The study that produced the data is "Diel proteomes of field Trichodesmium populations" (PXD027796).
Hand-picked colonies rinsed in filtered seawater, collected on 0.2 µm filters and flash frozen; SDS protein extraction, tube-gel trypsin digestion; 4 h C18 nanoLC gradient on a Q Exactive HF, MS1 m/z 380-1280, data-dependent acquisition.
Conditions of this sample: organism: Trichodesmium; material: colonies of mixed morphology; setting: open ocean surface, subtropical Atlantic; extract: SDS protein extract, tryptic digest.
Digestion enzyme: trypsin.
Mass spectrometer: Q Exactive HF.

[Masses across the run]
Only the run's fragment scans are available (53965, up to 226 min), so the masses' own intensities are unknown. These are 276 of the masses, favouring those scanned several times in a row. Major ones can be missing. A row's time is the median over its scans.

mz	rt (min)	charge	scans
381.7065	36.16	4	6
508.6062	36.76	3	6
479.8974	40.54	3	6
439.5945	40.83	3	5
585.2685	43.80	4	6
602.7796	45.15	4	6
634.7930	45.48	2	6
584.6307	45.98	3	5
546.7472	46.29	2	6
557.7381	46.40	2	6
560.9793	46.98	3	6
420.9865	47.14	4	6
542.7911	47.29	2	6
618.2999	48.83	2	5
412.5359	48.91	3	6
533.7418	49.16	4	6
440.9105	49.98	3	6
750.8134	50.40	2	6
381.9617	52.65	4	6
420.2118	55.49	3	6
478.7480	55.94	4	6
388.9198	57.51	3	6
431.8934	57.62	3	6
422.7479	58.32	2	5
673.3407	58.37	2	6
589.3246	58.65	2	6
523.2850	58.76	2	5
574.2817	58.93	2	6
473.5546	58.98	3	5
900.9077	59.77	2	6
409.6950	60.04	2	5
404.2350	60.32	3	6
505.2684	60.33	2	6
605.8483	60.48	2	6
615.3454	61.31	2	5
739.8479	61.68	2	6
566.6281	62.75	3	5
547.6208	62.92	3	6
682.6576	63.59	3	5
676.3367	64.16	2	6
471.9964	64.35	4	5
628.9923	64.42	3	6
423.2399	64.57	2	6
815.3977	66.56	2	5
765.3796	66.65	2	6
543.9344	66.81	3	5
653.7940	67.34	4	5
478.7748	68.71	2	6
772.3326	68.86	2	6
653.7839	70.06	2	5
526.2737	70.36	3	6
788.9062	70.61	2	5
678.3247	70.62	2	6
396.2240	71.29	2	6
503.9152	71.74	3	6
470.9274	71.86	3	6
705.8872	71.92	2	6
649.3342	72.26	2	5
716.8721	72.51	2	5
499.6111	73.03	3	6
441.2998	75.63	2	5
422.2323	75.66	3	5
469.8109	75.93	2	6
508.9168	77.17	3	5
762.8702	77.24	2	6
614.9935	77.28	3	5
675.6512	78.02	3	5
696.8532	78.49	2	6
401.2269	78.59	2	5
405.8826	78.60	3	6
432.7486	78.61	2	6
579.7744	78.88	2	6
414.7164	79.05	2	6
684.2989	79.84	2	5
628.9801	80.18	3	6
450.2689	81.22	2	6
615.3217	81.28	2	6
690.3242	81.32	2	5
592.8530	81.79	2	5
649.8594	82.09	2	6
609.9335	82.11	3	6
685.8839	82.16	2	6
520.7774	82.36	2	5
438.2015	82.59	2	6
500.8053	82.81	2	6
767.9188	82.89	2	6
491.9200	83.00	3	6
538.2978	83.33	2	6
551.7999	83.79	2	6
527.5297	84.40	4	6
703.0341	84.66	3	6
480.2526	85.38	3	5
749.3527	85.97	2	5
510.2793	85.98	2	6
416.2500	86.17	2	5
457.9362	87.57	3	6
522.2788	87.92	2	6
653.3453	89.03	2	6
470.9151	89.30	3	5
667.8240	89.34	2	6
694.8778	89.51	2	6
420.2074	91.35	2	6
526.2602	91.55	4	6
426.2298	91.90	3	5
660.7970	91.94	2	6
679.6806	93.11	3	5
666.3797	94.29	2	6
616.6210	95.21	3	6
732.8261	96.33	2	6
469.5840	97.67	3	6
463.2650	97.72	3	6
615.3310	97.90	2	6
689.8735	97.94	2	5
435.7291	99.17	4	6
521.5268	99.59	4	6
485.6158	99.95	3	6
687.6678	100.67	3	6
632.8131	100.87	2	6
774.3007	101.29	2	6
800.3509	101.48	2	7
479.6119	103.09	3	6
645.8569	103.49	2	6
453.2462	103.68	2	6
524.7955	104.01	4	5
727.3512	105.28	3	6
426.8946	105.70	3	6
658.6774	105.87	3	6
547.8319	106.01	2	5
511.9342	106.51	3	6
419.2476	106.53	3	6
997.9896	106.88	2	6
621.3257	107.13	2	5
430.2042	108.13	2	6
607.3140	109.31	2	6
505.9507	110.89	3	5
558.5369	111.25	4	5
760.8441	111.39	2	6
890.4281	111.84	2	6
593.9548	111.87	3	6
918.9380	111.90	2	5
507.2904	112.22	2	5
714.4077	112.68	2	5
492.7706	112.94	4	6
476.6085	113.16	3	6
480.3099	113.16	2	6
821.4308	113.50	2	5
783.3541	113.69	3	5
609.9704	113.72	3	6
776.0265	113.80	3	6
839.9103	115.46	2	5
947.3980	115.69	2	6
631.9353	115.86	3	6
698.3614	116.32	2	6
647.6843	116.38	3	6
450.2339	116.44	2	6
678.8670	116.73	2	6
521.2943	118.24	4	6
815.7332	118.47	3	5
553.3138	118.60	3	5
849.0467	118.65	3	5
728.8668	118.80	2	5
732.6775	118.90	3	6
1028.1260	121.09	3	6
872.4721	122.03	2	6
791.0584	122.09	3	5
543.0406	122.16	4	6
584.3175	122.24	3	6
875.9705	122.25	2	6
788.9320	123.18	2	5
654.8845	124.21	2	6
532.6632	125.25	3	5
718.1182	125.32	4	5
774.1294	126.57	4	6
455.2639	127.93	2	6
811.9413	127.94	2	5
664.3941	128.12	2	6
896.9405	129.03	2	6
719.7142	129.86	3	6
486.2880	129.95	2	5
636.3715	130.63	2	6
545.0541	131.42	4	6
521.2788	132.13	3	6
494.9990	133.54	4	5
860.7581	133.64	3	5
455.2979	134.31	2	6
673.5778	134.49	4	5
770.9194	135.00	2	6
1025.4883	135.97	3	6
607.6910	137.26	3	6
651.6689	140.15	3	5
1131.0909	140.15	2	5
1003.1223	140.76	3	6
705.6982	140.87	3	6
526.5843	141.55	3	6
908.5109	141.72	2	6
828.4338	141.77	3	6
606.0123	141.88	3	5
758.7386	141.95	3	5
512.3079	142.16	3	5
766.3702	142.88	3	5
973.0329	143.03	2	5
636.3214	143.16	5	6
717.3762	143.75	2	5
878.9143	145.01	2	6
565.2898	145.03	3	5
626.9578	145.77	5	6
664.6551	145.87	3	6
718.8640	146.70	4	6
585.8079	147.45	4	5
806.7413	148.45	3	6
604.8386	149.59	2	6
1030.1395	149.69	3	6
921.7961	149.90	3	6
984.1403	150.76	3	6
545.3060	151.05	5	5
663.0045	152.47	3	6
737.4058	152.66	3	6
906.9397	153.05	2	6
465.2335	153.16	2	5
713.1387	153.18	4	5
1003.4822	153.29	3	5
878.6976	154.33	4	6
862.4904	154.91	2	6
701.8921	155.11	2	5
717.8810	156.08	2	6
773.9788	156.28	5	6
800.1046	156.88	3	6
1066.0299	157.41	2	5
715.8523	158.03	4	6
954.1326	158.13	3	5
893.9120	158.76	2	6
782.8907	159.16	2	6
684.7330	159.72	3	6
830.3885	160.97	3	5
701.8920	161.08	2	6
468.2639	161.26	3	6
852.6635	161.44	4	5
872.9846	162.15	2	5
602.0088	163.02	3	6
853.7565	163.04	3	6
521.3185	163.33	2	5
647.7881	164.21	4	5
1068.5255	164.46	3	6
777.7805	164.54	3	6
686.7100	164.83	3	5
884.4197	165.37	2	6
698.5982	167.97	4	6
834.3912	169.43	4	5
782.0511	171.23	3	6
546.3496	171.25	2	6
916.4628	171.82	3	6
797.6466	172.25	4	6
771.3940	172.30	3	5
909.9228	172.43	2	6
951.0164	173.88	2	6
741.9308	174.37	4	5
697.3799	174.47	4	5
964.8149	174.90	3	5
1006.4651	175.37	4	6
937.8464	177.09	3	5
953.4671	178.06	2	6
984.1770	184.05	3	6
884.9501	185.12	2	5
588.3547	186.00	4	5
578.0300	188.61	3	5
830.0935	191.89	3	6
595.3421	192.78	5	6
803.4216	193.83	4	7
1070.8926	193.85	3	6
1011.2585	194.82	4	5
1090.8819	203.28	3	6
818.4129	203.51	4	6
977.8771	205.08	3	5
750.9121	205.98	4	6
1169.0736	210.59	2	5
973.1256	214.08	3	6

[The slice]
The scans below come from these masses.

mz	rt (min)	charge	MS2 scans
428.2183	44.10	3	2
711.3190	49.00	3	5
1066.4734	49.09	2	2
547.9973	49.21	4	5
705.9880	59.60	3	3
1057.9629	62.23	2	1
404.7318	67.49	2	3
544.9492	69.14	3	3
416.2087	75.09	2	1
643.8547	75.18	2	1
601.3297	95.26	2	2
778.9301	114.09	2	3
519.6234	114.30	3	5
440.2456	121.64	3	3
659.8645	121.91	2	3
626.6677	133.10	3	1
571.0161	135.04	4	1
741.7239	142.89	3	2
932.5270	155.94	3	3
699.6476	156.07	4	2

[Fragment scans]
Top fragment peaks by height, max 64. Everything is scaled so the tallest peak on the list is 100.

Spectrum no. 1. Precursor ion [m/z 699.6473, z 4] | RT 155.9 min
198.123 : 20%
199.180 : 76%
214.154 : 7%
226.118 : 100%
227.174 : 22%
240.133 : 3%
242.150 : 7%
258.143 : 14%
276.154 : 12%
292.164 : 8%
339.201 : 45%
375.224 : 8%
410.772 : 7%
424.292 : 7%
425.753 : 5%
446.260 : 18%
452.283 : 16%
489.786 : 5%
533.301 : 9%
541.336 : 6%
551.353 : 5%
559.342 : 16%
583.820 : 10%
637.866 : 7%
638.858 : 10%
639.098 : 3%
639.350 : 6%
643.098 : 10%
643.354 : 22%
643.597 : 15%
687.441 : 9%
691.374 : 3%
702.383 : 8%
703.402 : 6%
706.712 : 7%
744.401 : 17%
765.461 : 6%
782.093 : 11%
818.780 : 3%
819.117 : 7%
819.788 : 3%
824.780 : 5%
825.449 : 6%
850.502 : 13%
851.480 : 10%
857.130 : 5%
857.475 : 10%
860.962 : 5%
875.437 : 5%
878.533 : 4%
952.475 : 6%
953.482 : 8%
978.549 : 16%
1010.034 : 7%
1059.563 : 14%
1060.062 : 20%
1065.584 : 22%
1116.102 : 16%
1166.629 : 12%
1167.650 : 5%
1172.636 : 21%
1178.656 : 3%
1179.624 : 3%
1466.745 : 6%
ID: LIPQLIVIRPADGNETSGAYKIAVEK [confident, 99%]
Matched peaks:
y2	276.15
y3	375.22
y4	446.26
y5	559.34
y6	687.44
y7	850.50
y7²⁺	425.75
y9	978.55
y9²⁺	489.79
y10	1065.58
y10²⁺	533.30
y11	1166.63
y11²⁺	583.82
y14	1466.75
y17²⁺	875.44
y18²⁺	953.48
y19²⁺	1010.03
y20²⁺	1059.56
y20³⁺	706.71
y21²⁺	1116.10
y21³⁺	744.40
y22²⁺	1172.64
y22³⁺	782.09
y23³⁺	824.78
y24³⁺	857.13
y24⁴⁺	643.10
b2	227.17
b4	452.28
y2-H2O	258.14
y5-H2O	541.34
y12-H2O²⁺	639.35
b16-NH3²⁺	857.48
a2	199.18
a4	424.29
internal-PQ-CO	198.12
internal-QL-CO	214.15
internal-PQ	226.12
internal-QL	242.15
internal-YK	292.16
internal-IPQ	339.20
internal-PQLIV	551.35
y24⁴⁺ 13C	643.35
y20²⁺ 13C	1060.06

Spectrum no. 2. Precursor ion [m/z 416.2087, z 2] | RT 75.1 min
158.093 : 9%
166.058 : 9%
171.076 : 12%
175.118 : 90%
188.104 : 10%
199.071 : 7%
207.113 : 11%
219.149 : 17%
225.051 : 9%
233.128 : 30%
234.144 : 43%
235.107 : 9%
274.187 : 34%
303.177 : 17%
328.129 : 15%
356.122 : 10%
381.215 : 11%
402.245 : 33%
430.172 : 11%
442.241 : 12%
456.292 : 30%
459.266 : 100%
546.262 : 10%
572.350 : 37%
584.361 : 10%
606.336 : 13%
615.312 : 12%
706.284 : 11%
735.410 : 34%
ID: (-17.03)-QNFGQVR [confident, 99%]
Matched peaks:
y1	175.12
y2	274.19
y3	402.25
y4	459.27
y5	606.34
b4	430.17
y1-NH3	158.09
y4-NH3	442.24
b3-NH3	356.12

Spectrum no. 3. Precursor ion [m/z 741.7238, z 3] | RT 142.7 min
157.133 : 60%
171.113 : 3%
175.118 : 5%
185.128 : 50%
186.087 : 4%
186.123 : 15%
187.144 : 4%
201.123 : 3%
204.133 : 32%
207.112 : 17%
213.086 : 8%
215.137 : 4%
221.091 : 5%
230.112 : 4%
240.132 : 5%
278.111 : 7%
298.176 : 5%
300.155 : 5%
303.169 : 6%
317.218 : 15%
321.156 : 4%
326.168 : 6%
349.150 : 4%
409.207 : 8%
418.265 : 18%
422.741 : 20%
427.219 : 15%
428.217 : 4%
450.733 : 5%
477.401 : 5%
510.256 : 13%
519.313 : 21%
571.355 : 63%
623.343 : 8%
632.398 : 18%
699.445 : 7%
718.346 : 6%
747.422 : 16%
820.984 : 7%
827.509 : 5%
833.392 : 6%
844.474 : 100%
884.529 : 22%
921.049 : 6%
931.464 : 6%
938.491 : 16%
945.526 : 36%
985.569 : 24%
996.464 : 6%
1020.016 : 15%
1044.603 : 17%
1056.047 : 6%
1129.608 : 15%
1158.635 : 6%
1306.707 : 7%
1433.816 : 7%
ID: IAYGGAQEKFNVTPDLTTLGK [confident, 99%]
Matched peaks:
y2	204.13
y3	317.22
y4	418.27
y5	519.31
y6	632.40
y7	747.42
y8	844.47
y8²⁺	422.74
y9	945.53
y11	1158.64
y18²⁺	938.49
y19²⁺	1020.02
b2	185.13
y2-H2O	186.12
y4-NH3²⁺	201.12
b9-H2O²⁺	450.73
a2	157.13
internal-LG	171.11
internal-GGA	186.09
internal-LT-CO	187.14
internal-PD	213.09
internal-LT	215.14
internal-YG	221.09
internal-YGG	278.11
internal-VTP	298.18
internal-PDL	326.17
internal-AYGG	349.15
internal-TPDL	427.22

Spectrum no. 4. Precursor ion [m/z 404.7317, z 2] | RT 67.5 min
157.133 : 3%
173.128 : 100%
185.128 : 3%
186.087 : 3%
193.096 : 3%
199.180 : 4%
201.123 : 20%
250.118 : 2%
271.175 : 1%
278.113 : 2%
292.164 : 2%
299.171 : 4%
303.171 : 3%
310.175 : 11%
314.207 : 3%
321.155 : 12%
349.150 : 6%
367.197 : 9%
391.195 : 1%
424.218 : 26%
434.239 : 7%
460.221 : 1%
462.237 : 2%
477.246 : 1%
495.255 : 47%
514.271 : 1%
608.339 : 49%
ID: SLIAGGYK [probable, 85%] or something else [unlikely, 15%]
Matched peaks:
y2	310.18
y3	367.20
y4	424.22
y5	495.26
y6	608.34
b2	201.12
b3	314.21
y2-H2O	292.16
a2	173.13
internal-IA-CO	157.13
internal-IA	185.13
internal-AGG	186.09
internal-GGY	278.11
internal-IAGG	299.17
internal-AGGY	349.15

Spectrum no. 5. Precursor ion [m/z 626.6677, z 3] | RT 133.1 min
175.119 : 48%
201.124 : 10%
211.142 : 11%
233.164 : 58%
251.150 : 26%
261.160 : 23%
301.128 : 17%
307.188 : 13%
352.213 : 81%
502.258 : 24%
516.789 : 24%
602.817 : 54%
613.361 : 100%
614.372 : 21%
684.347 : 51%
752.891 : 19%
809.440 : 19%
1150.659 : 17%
ID: LFLHYGDLTDGTTLRR [probable, 90%]
Matched peaks:
y1	175.12
y6²⁺	352.21
y9²⁺	516.79
y11²⁺	602.82
y12²⁺	684.35
y13³⁺	502.26
b2	261.16
a2	233.16
internal-LH	251.15
internal-HY	301.13

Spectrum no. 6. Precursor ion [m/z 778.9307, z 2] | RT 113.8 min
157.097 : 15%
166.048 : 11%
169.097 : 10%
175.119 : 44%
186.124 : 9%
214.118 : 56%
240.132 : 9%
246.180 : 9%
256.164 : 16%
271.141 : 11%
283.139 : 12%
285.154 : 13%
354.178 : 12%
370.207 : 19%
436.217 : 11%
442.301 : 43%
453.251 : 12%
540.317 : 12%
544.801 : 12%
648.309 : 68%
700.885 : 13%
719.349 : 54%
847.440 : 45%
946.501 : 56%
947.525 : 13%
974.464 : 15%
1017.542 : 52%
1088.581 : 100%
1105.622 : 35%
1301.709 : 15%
ID: GVVNVAAVKAPGFGDR [confident, 99%]
Matched peaks:
y1	175.12
y6	648.31
y7	719.35
y8	847.44
y9	946.50
y10	1017.54
y11	1088.58
y11²⁺	544.80
y13	1301.71
y14²⁺	700.89
b2	157.10
b3	256.16
b4	370.21
b6	540.32
internal-AP	169.10
internal-VN-CO	186.12
internal-VN	214.12
internal-NVA	285.15

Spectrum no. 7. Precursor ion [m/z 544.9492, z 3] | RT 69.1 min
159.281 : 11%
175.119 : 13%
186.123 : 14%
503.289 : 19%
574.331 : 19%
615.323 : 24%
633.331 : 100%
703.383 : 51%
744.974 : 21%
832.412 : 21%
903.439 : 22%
ID: IREFSPAEEAERAK [probable, 90%]
Matched peaks:
y4	503.29
y5	574.33
y6	703.38
y7	832.41
y8	903.44
b5	633.33
b5-H2O	615.32

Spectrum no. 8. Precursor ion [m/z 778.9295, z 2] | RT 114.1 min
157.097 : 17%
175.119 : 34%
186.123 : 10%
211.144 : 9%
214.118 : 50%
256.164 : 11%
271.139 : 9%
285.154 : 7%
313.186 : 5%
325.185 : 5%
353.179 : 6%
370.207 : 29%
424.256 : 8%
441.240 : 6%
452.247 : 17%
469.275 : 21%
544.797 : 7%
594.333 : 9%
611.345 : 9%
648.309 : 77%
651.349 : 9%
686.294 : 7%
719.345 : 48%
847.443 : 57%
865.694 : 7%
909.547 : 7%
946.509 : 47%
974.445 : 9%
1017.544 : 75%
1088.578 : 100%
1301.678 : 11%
The same precursor as scan 6 and at about the same time. Recurring here: scan 6's y1, y6, y7, y8, y9, y10, y11 and y11²⁺.
ID: GVVNVAAVKAPGFGDR [confident, 99%]
Matched peaks:
y1	175.12
y6	648.31
y7	719.35
y8	847.44
y9	946.51
y10	1017.54
y11	1088.58
y11²⁺	544.80
y12²⁺	594.33
y13	1301.68
y13²⁺	651.35
b2	157.10
b3	256.16
b4	370.21
b5	469.28
b7	611.35
b10	909.55
b4-NH3	353.18
b5-NH3	452.25
internal-VN-CO	186.12
internal-VN	214.12
internal-NVA	285.15
internal-VVN	313.19

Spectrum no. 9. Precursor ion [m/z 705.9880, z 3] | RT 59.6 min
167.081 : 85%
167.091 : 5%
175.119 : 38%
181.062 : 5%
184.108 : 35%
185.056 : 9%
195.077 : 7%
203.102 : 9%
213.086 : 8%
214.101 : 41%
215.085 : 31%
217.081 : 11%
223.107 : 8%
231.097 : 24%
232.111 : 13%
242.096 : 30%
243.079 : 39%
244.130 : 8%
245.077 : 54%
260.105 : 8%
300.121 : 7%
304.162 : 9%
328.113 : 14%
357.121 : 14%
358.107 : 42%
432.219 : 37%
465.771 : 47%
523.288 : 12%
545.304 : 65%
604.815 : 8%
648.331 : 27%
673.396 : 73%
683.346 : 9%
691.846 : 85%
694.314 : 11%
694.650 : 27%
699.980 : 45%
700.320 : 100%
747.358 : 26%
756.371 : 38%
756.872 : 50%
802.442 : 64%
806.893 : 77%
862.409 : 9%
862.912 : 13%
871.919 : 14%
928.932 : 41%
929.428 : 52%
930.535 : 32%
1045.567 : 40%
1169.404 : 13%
ID: QMEETDSSYDKEKLQER [confident, 99%]
Matched peaks:
y1	175.12
y2	304.16
y3	432.22
y4	545.30
y5	673.40
y6	802.44
y7	930.54
y7²⁺	465.77
y8	1045.57
y8²⁺	523.29
y9²⁺	604.82
y10²⁺	648.33
y11²⁺	691.85
y15²⁺	928.93
b2	260.11
b2-H2O	242.10
b2-NH3	243.08
b10-NH3	1169.40
a2	232.11
precursor-H2O³⁺	699.98
precursor-NH3³⁺	700.32
internal-ET-CO	203.10
internal-ET-H2O	213.09
internal-TD	217.08
internal-ET	231.10
internal-DK	244.13
y15²⁺ 13C	929.43

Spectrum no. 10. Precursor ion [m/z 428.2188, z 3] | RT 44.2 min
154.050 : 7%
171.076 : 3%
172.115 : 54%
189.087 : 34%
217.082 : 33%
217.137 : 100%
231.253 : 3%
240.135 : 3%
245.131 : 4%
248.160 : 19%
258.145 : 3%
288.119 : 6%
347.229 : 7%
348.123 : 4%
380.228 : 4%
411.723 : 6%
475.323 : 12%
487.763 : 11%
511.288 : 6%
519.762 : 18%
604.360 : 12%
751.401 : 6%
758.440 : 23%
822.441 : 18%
ID: no confident match

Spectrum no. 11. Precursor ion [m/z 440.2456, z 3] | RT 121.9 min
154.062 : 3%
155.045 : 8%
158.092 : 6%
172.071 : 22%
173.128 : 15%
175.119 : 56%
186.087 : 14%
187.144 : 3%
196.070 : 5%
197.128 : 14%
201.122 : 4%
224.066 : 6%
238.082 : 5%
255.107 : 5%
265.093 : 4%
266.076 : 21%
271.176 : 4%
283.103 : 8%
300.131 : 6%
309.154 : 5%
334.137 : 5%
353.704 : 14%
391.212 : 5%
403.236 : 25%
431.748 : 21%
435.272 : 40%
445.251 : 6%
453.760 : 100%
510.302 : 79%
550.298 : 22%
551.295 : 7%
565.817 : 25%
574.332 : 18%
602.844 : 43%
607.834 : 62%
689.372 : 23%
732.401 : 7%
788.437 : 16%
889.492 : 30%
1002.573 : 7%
ID: NGQITVRDFIR [likely, 70%] or NGQLTVRDFIR [unlikely, 25%]
Leucine and isoleucine cannot be told apart here.
Matched peaks, assuming the first:
y1	175.12
y3	435.27
y4	550.30
y5²⁺	353.70
y6²⁺	403.24
y7²⁺	453.76
y8²⁺	510.30
y9²⁺	574.33
y10²⁺	602.84
b2	172.07
b3	300.13
y1-NH3	158.09
y2-NH3	271.18
y5-NH3	689.37
y6-NH3	788.44
y7-NH3	889.49
y7-NH3²⁺	445.25
y8-NH3	1002.57
y9-NH3²⁺	565.82
b2-H2O	154.06
b2-NH3	155.05
b3-NH3	283.10
internal-TV-CO	173.13
internal-GQ	186.09
internal-TV	201.12

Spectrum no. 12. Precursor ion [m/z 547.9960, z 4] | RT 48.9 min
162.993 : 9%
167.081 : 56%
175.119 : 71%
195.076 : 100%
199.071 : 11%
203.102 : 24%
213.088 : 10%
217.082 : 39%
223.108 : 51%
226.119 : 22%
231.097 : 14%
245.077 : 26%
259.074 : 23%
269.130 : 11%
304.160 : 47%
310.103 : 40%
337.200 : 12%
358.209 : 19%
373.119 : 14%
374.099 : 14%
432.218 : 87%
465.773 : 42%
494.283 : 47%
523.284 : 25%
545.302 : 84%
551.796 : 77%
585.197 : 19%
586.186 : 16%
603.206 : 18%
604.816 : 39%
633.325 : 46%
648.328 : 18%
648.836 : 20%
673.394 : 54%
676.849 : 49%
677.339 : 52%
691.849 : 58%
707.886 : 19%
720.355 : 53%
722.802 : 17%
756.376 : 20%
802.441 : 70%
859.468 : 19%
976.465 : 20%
ID: QM(+15.99)EETDSSYDK(+57.02)EKLQER [unlikely, 25%] or (+57.02)-QM(+15.99)EETDSSYDKEKLQER [unlikely, 15%] or QM(+15.99)EE(+57.02)TDSSYDKEKLQER [unlikely, 10%] or QM(+15.99)E(+57.02)ETDSSYDKEKLQER [unlikely, 10%] or something else [possible, 40%]
Localization is not certain.
Matched peaks, assuming the first:
y1	175.12
y2	304.16
y3	432.22
y4	545.30
y5	673.39
y5²⁺	337.20
y6	802.44
y7²⁺	494.28
y8²⁺	551.80
y9²⁺	633.33
y10²⁺	676.85
y11²⁺	720.36
b2-NH3	259.07
internal-TD-H2O	199.07
internal-ET-CO	203.10
internal-ET-H2O	213.09
internal-TD	217.08
internal-ET	231.10

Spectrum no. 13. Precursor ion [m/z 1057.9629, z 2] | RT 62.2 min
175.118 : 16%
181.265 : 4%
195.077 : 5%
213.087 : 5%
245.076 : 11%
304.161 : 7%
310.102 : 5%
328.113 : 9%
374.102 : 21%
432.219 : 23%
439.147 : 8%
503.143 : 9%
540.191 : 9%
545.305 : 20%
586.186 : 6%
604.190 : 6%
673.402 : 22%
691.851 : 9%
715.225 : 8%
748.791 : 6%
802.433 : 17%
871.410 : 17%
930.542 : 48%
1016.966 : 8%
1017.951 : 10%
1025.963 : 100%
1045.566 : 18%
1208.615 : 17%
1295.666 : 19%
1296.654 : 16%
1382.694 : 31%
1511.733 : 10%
Relative to scan 9, this peptide measures about 1.03 Da lighter. Recurring here: that scan's y2, y3, y4, y5, y6, y7, y8 and y11²⁺.
ID: (-17.03)-QM(+15.99)EETDSSYDKEKLQER [confident, 99%]
Matched peaks:
y1	175.12
y2	304.16
y3	432.22
y4	545.31
y5	673.40
y6	802.43
y7	930.54
y8	1045.57
y9	1208.62
y10	1295.67
y11	1382.69
y11²⁺	691.85
b2-CH4SO	195.08
b6-H2O	715.23
precursor-CH4SO²⁺	1025.96

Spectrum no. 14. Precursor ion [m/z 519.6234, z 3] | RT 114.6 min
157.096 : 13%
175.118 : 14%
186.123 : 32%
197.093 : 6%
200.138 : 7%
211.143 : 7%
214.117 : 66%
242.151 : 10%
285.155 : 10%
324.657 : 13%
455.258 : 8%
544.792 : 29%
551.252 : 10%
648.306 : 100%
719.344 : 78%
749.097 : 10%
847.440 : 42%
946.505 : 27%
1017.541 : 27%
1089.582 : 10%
The same neutral mass as scan 6, at another charge. The peaks in common include that scan's b2, y1, y6, y7, y8, y9, y10 and y11²⁺.
ID: GVVNVAAVKAPGFGDR [confident, 99%]
Matched peaks:
y1	175.12
y5	551.25
y6	648.31
y6²⁺	324.66
y7	719.34
y8	847.44
y9	946.51
y10	1017.54
y11²⁺	544.79
b2	157.10
internal-VN-CO	186.12
internal-KA	200.14
internal-VN	214.12
internal-VAA	242.15
internal-NVA	285.16

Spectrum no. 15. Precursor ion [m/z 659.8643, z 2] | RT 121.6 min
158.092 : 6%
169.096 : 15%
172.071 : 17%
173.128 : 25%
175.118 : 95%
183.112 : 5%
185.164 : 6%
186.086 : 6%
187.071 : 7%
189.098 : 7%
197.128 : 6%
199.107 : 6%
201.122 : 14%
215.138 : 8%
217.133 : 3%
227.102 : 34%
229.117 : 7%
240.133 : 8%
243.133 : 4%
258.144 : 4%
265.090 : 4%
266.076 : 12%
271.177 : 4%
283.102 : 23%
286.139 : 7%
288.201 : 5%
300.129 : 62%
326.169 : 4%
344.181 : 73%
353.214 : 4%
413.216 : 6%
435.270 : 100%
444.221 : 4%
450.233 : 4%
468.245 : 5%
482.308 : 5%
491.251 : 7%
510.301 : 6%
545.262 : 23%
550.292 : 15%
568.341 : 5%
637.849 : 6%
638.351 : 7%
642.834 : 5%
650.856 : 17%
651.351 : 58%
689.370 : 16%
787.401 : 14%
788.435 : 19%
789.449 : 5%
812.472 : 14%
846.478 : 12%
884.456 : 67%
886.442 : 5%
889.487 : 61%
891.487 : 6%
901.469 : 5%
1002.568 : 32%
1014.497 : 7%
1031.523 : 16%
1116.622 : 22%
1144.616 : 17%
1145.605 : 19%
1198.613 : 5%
ID: NGQITVRDFIR [likely, 70%] or NGQLTVRDFIR [unlikely, 25%]
Leucine and isoleucine cannot be told apart here.
Matched peaks, assuming the first:
y1	175.12
y2	288.20
y3	435.27
y4	550.29
y8²⁺	510.30
b2	172.07
b3	300.13
b4	413.22
b8	884.46
b9	1031.52
b10	1144.62
y1-NH3	158.09
y2-NH3	271.18
y5-NH3	689.37
y6-NH3	788.44
y7-NH3	889.49
y8-NH3	1002.57
b3-NH3	283.10
b9-NH3	1014.50
precursor-H2O²⁺	650.86
precursor-NH3²⁺	651.35
internal-TV-CO	173.13
internal-TV-H2O	183.11
internal-GQ	186.09
internal-IT-H2O	197.13
internal-TV	201.12
internal-IT	215.14

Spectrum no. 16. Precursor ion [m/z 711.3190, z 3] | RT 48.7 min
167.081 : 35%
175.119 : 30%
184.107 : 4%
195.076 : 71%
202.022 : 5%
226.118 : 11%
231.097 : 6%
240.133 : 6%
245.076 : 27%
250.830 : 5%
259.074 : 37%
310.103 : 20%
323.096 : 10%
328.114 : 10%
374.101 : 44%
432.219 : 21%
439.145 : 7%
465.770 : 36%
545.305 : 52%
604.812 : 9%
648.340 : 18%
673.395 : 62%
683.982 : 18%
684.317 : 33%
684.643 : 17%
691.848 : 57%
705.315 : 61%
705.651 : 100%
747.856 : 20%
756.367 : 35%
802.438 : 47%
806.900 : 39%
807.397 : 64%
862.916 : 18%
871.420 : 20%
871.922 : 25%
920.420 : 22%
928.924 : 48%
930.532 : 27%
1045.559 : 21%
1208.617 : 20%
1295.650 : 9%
Against scan 9, the neutral mass is about 15.99 Da heavier. Recurring here: that scan's y6, y7, y7²⁺, y8, y9²⁺, y10²⁺, y11²⁺ and y15²⁺.
ID: QM(+15.99)EETDSSYDKEKLQER [confident, 99%]
Matched peaks:
y1	175.12
y3	432.22
y4	545.31
y5	673.40
y6	802.44
y7	930.53
y7²⁺	465.77
y8	1045.56
y9	1208.62
y9²⁺	604.81
y10	1295.65
y10²⁺	648.34
y11²⁺	691.85
y15²⁺	928.92
y15-NH3²⁺	920.42
b2-NH3	259.07
precursor-H2O³⁺	705.32
precursor-NH3³⁺	705.65
internal-ET	231.10

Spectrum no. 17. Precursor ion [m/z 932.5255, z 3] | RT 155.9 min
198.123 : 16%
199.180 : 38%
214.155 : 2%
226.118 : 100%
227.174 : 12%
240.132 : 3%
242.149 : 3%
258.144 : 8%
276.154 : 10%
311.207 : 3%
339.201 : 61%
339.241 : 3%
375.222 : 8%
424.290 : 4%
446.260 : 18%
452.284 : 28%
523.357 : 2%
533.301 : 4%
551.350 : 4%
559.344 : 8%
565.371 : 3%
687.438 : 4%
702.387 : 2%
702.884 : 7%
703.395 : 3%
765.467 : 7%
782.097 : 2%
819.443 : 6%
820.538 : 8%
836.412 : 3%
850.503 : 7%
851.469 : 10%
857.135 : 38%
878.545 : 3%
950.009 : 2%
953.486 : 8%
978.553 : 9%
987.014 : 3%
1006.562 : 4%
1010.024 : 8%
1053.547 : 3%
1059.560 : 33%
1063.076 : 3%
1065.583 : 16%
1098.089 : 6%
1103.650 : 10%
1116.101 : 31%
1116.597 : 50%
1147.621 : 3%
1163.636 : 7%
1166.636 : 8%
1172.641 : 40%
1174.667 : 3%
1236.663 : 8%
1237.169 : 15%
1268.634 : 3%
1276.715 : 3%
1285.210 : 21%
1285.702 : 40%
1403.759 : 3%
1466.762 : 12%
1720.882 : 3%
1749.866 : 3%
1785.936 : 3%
The same neutral mass as scan 1, in a different charge state and at about the same time. Recurring here: that scan's y11, y14, y18²⁺, y19²⁺, y20²⁺, y21²⁺, y22²⁺ and y24³⁺.
ID: LIPQLIVIRPADGNETSGAYKIAVEK [confident, 99%]
Matched peaks:
y2	276.15
y3	375.22
y4	446.26
y5	559.34
y6	687.44
y7	850.50
y9	978.55
y10	1065.58
y10²⁺	533.30
y11	1166.64
y14	1466.76
y17	1749.87
y18²⁺	953.49
y19²⁺	1010.02
y20²⁺	1059.56
y21²⁺	1116.10
y22²⁺	1172.64
y23²⁺	1236.66
y24²⁺	1285.21
y24³⁺	857.14
b2	227.17
b4	452.28
b5	565.37
y2-H2O	258.14
y22-H2O²⁺	1163.64
a2	199.18
a4	424.29
internal-PQ-CO	198.12
internal-QL-CO	214.16
internal-PQ	226.12
internal-QL	242.15
internal-IPQ	339.20
internal-PQLIV	551.35
y21²⁺ 13C	1116.60
y23²⁺ 13C	1237.17
y24²⁺ 13C	1285.70

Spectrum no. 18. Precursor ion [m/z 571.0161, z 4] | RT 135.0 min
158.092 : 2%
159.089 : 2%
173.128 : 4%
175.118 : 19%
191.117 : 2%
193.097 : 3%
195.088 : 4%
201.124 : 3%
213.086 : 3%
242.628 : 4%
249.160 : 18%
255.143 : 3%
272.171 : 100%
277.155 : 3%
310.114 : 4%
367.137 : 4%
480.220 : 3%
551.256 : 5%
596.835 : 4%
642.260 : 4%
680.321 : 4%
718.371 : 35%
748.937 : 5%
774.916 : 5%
ID: DGHGLAFFDGTHLYEHPDPR [probable, 90%]
Matched peaks:
y1	175.12
y2	272.17
y4²⁺	242.63
b3	310.11
b4	367.14
b5	480.22
b6	551.26
y1-NH3	158.09
y2-NH3	255.14
b7-H2O	680.32
internal-GH	195.09
internal-PD	213.09
internal-LY-CO	249.16
internal-LY	277.16

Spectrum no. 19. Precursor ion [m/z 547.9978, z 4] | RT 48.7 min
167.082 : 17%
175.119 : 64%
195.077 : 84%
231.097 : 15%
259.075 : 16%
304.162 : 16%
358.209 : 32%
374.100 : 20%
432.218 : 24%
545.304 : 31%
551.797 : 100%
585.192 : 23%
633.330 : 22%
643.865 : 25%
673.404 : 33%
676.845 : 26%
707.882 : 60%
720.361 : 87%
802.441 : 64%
Against scan 16, the neutral mass is about 57.03 Da heavier. Shared peaks include scan 16's y1, y3, y4, y5 and y6. Shifted by that mass, divided by the ion's charge: that scan's y9²⁺ to 633.33, y10²⁺ to 676.85, y11²⁺ to 720.36.
ID: QM(+15.99)EETDSSYDK(+57.02)EKLQER [possible, 60%] or QM(+15.99)EETDSSYD(+57.02)KEKLQER [unlikely, 10%] or something else [unlikely, 30%]
Localization is not certain.
Matched peaks, assuming the first:
y1	175.12
y2	304.16
y3	432.22
y4	545.30
y5	673.40
y6	802.44
y8²⁺	551.80
y9²⁺	633.33
y10²⁺	676.85
y11²⁺	720.36
b2-NH3	259.08
internal-ET	231.10

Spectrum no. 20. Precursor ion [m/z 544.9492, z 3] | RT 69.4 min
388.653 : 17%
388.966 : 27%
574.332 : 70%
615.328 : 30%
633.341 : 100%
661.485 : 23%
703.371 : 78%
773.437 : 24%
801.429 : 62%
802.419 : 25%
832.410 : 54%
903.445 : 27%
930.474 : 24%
The same precursor as scan 7 and at about the same time. Recurring here: that scan's b5, y5, y6, y7 and y8.
ID: IREFSPAEEAERAK [probable, 90%]
Matched peaks:
y5	574.33
y6	703.37
y7	832.41
y8	903.45
b5	633.34
b7	801.43
b8	930.47
b5-H2O	615.33
a7	773.44

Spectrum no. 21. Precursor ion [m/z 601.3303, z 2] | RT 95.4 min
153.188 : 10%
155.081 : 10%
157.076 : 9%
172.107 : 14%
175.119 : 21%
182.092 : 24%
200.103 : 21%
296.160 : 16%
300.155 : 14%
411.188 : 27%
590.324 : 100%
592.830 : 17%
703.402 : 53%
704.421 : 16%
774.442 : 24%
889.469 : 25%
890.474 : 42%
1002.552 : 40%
ID: QAIDAISIQSR [confident, 99%]
Matched peaks:
y1	175.12
y5	590.32
y6	703.40
y7	774.44
y8	889.47
y9	1002.55
b2	200.10
b2-H2O	182.09
b3-NH3	296.16
b4-NH3	411.19
a2	172.11
internal-AID	300.16

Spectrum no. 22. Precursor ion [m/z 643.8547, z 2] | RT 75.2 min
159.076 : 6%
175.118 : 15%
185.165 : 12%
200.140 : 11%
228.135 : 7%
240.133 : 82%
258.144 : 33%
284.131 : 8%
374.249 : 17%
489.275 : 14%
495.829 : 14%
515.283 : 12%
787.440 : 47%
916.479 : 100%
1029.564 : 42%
ID: GTVIEANLDKAR [confident, 99%]
Matched peaks:
y1	175.12
y3	374.25
y4	489.28
y7	787.44
y8	916.48
y9	1029.56
y9²⁺	515.28
b2	159.08
b3	258.14
b3-H2O	240.13
internal-KA	200.14
internal-NL	228.14

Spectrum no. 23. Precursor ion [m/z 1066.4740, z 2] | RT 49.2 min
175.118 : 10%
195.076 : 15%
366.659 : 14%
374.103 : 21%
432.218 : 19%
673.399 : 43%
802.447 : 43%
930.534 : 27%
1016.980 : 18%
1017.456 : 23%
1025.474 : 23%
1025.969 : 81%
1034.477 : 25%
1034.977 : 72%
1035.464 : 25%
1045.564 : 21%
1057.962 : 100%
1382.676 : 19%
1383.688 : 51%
Same neutral mass as scan 16, in a different charge state and at about the same time. Recurring here: scan 16's y1, y3, y5, y6, y7 and y8.
ID: QM(+15.99)EETDSSYDKEKLQER [probable, 90%]
Matched peaks:
y1	175.12
y3	432.22
y5	673.40
y6	802.45
y7	930.53
y8	1045.56
y11	1382.68
precursor-CH4SO²⁺	1034.48
precursor-NH3²⁺	1057.96

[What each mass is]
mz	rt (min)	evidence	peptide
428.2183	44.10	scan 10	no label
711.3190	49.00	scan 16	QM(+15.99)EETDSSYDKEKLQER
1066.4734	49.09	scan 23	QM(+15.99)EETDSSYDKEKLQER
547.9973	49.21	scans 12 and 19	QM(+15.99)EETDSSYDK(+57.02)EKLQER (uncertain)
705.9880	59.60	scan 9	QMEETDSSYDKEKLQER
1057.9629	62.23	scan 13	(-17.03)-QM(+15.99)EETDSSYDKEKLQER
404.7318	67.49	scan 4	SLIAGGYK
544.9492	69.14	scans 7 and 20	IREFSPAEEAERAK
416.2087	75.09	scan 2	(-17.03)-QNFGQVR
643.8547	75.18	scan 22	GTVIEANLDKAR
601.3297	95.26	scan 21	QAIDAISIQSR
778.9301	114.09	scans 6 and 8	GVVNVAAVKAPGFGDR
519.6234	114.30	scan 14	GVVNVAAVKAPGFGDR
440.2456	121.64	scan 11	NGQITVRDFIR (I or L uncertain)
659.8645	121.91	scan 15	NGQITVRDFIR (I or L uncertain)
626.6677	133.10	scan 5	LFLHYGDLTDGTTLRR
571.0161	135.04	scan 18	DGHGLAFFDGTHLYEHPDPR
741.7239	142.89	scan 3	IAYGGAQEKFNVTPDLTTLGK
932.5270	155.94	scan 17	LIPQLIVIRPADGNETSGAYKIAVEK
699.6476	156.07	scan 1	LIPQLIVIRPADGNETSGAYKIAVEK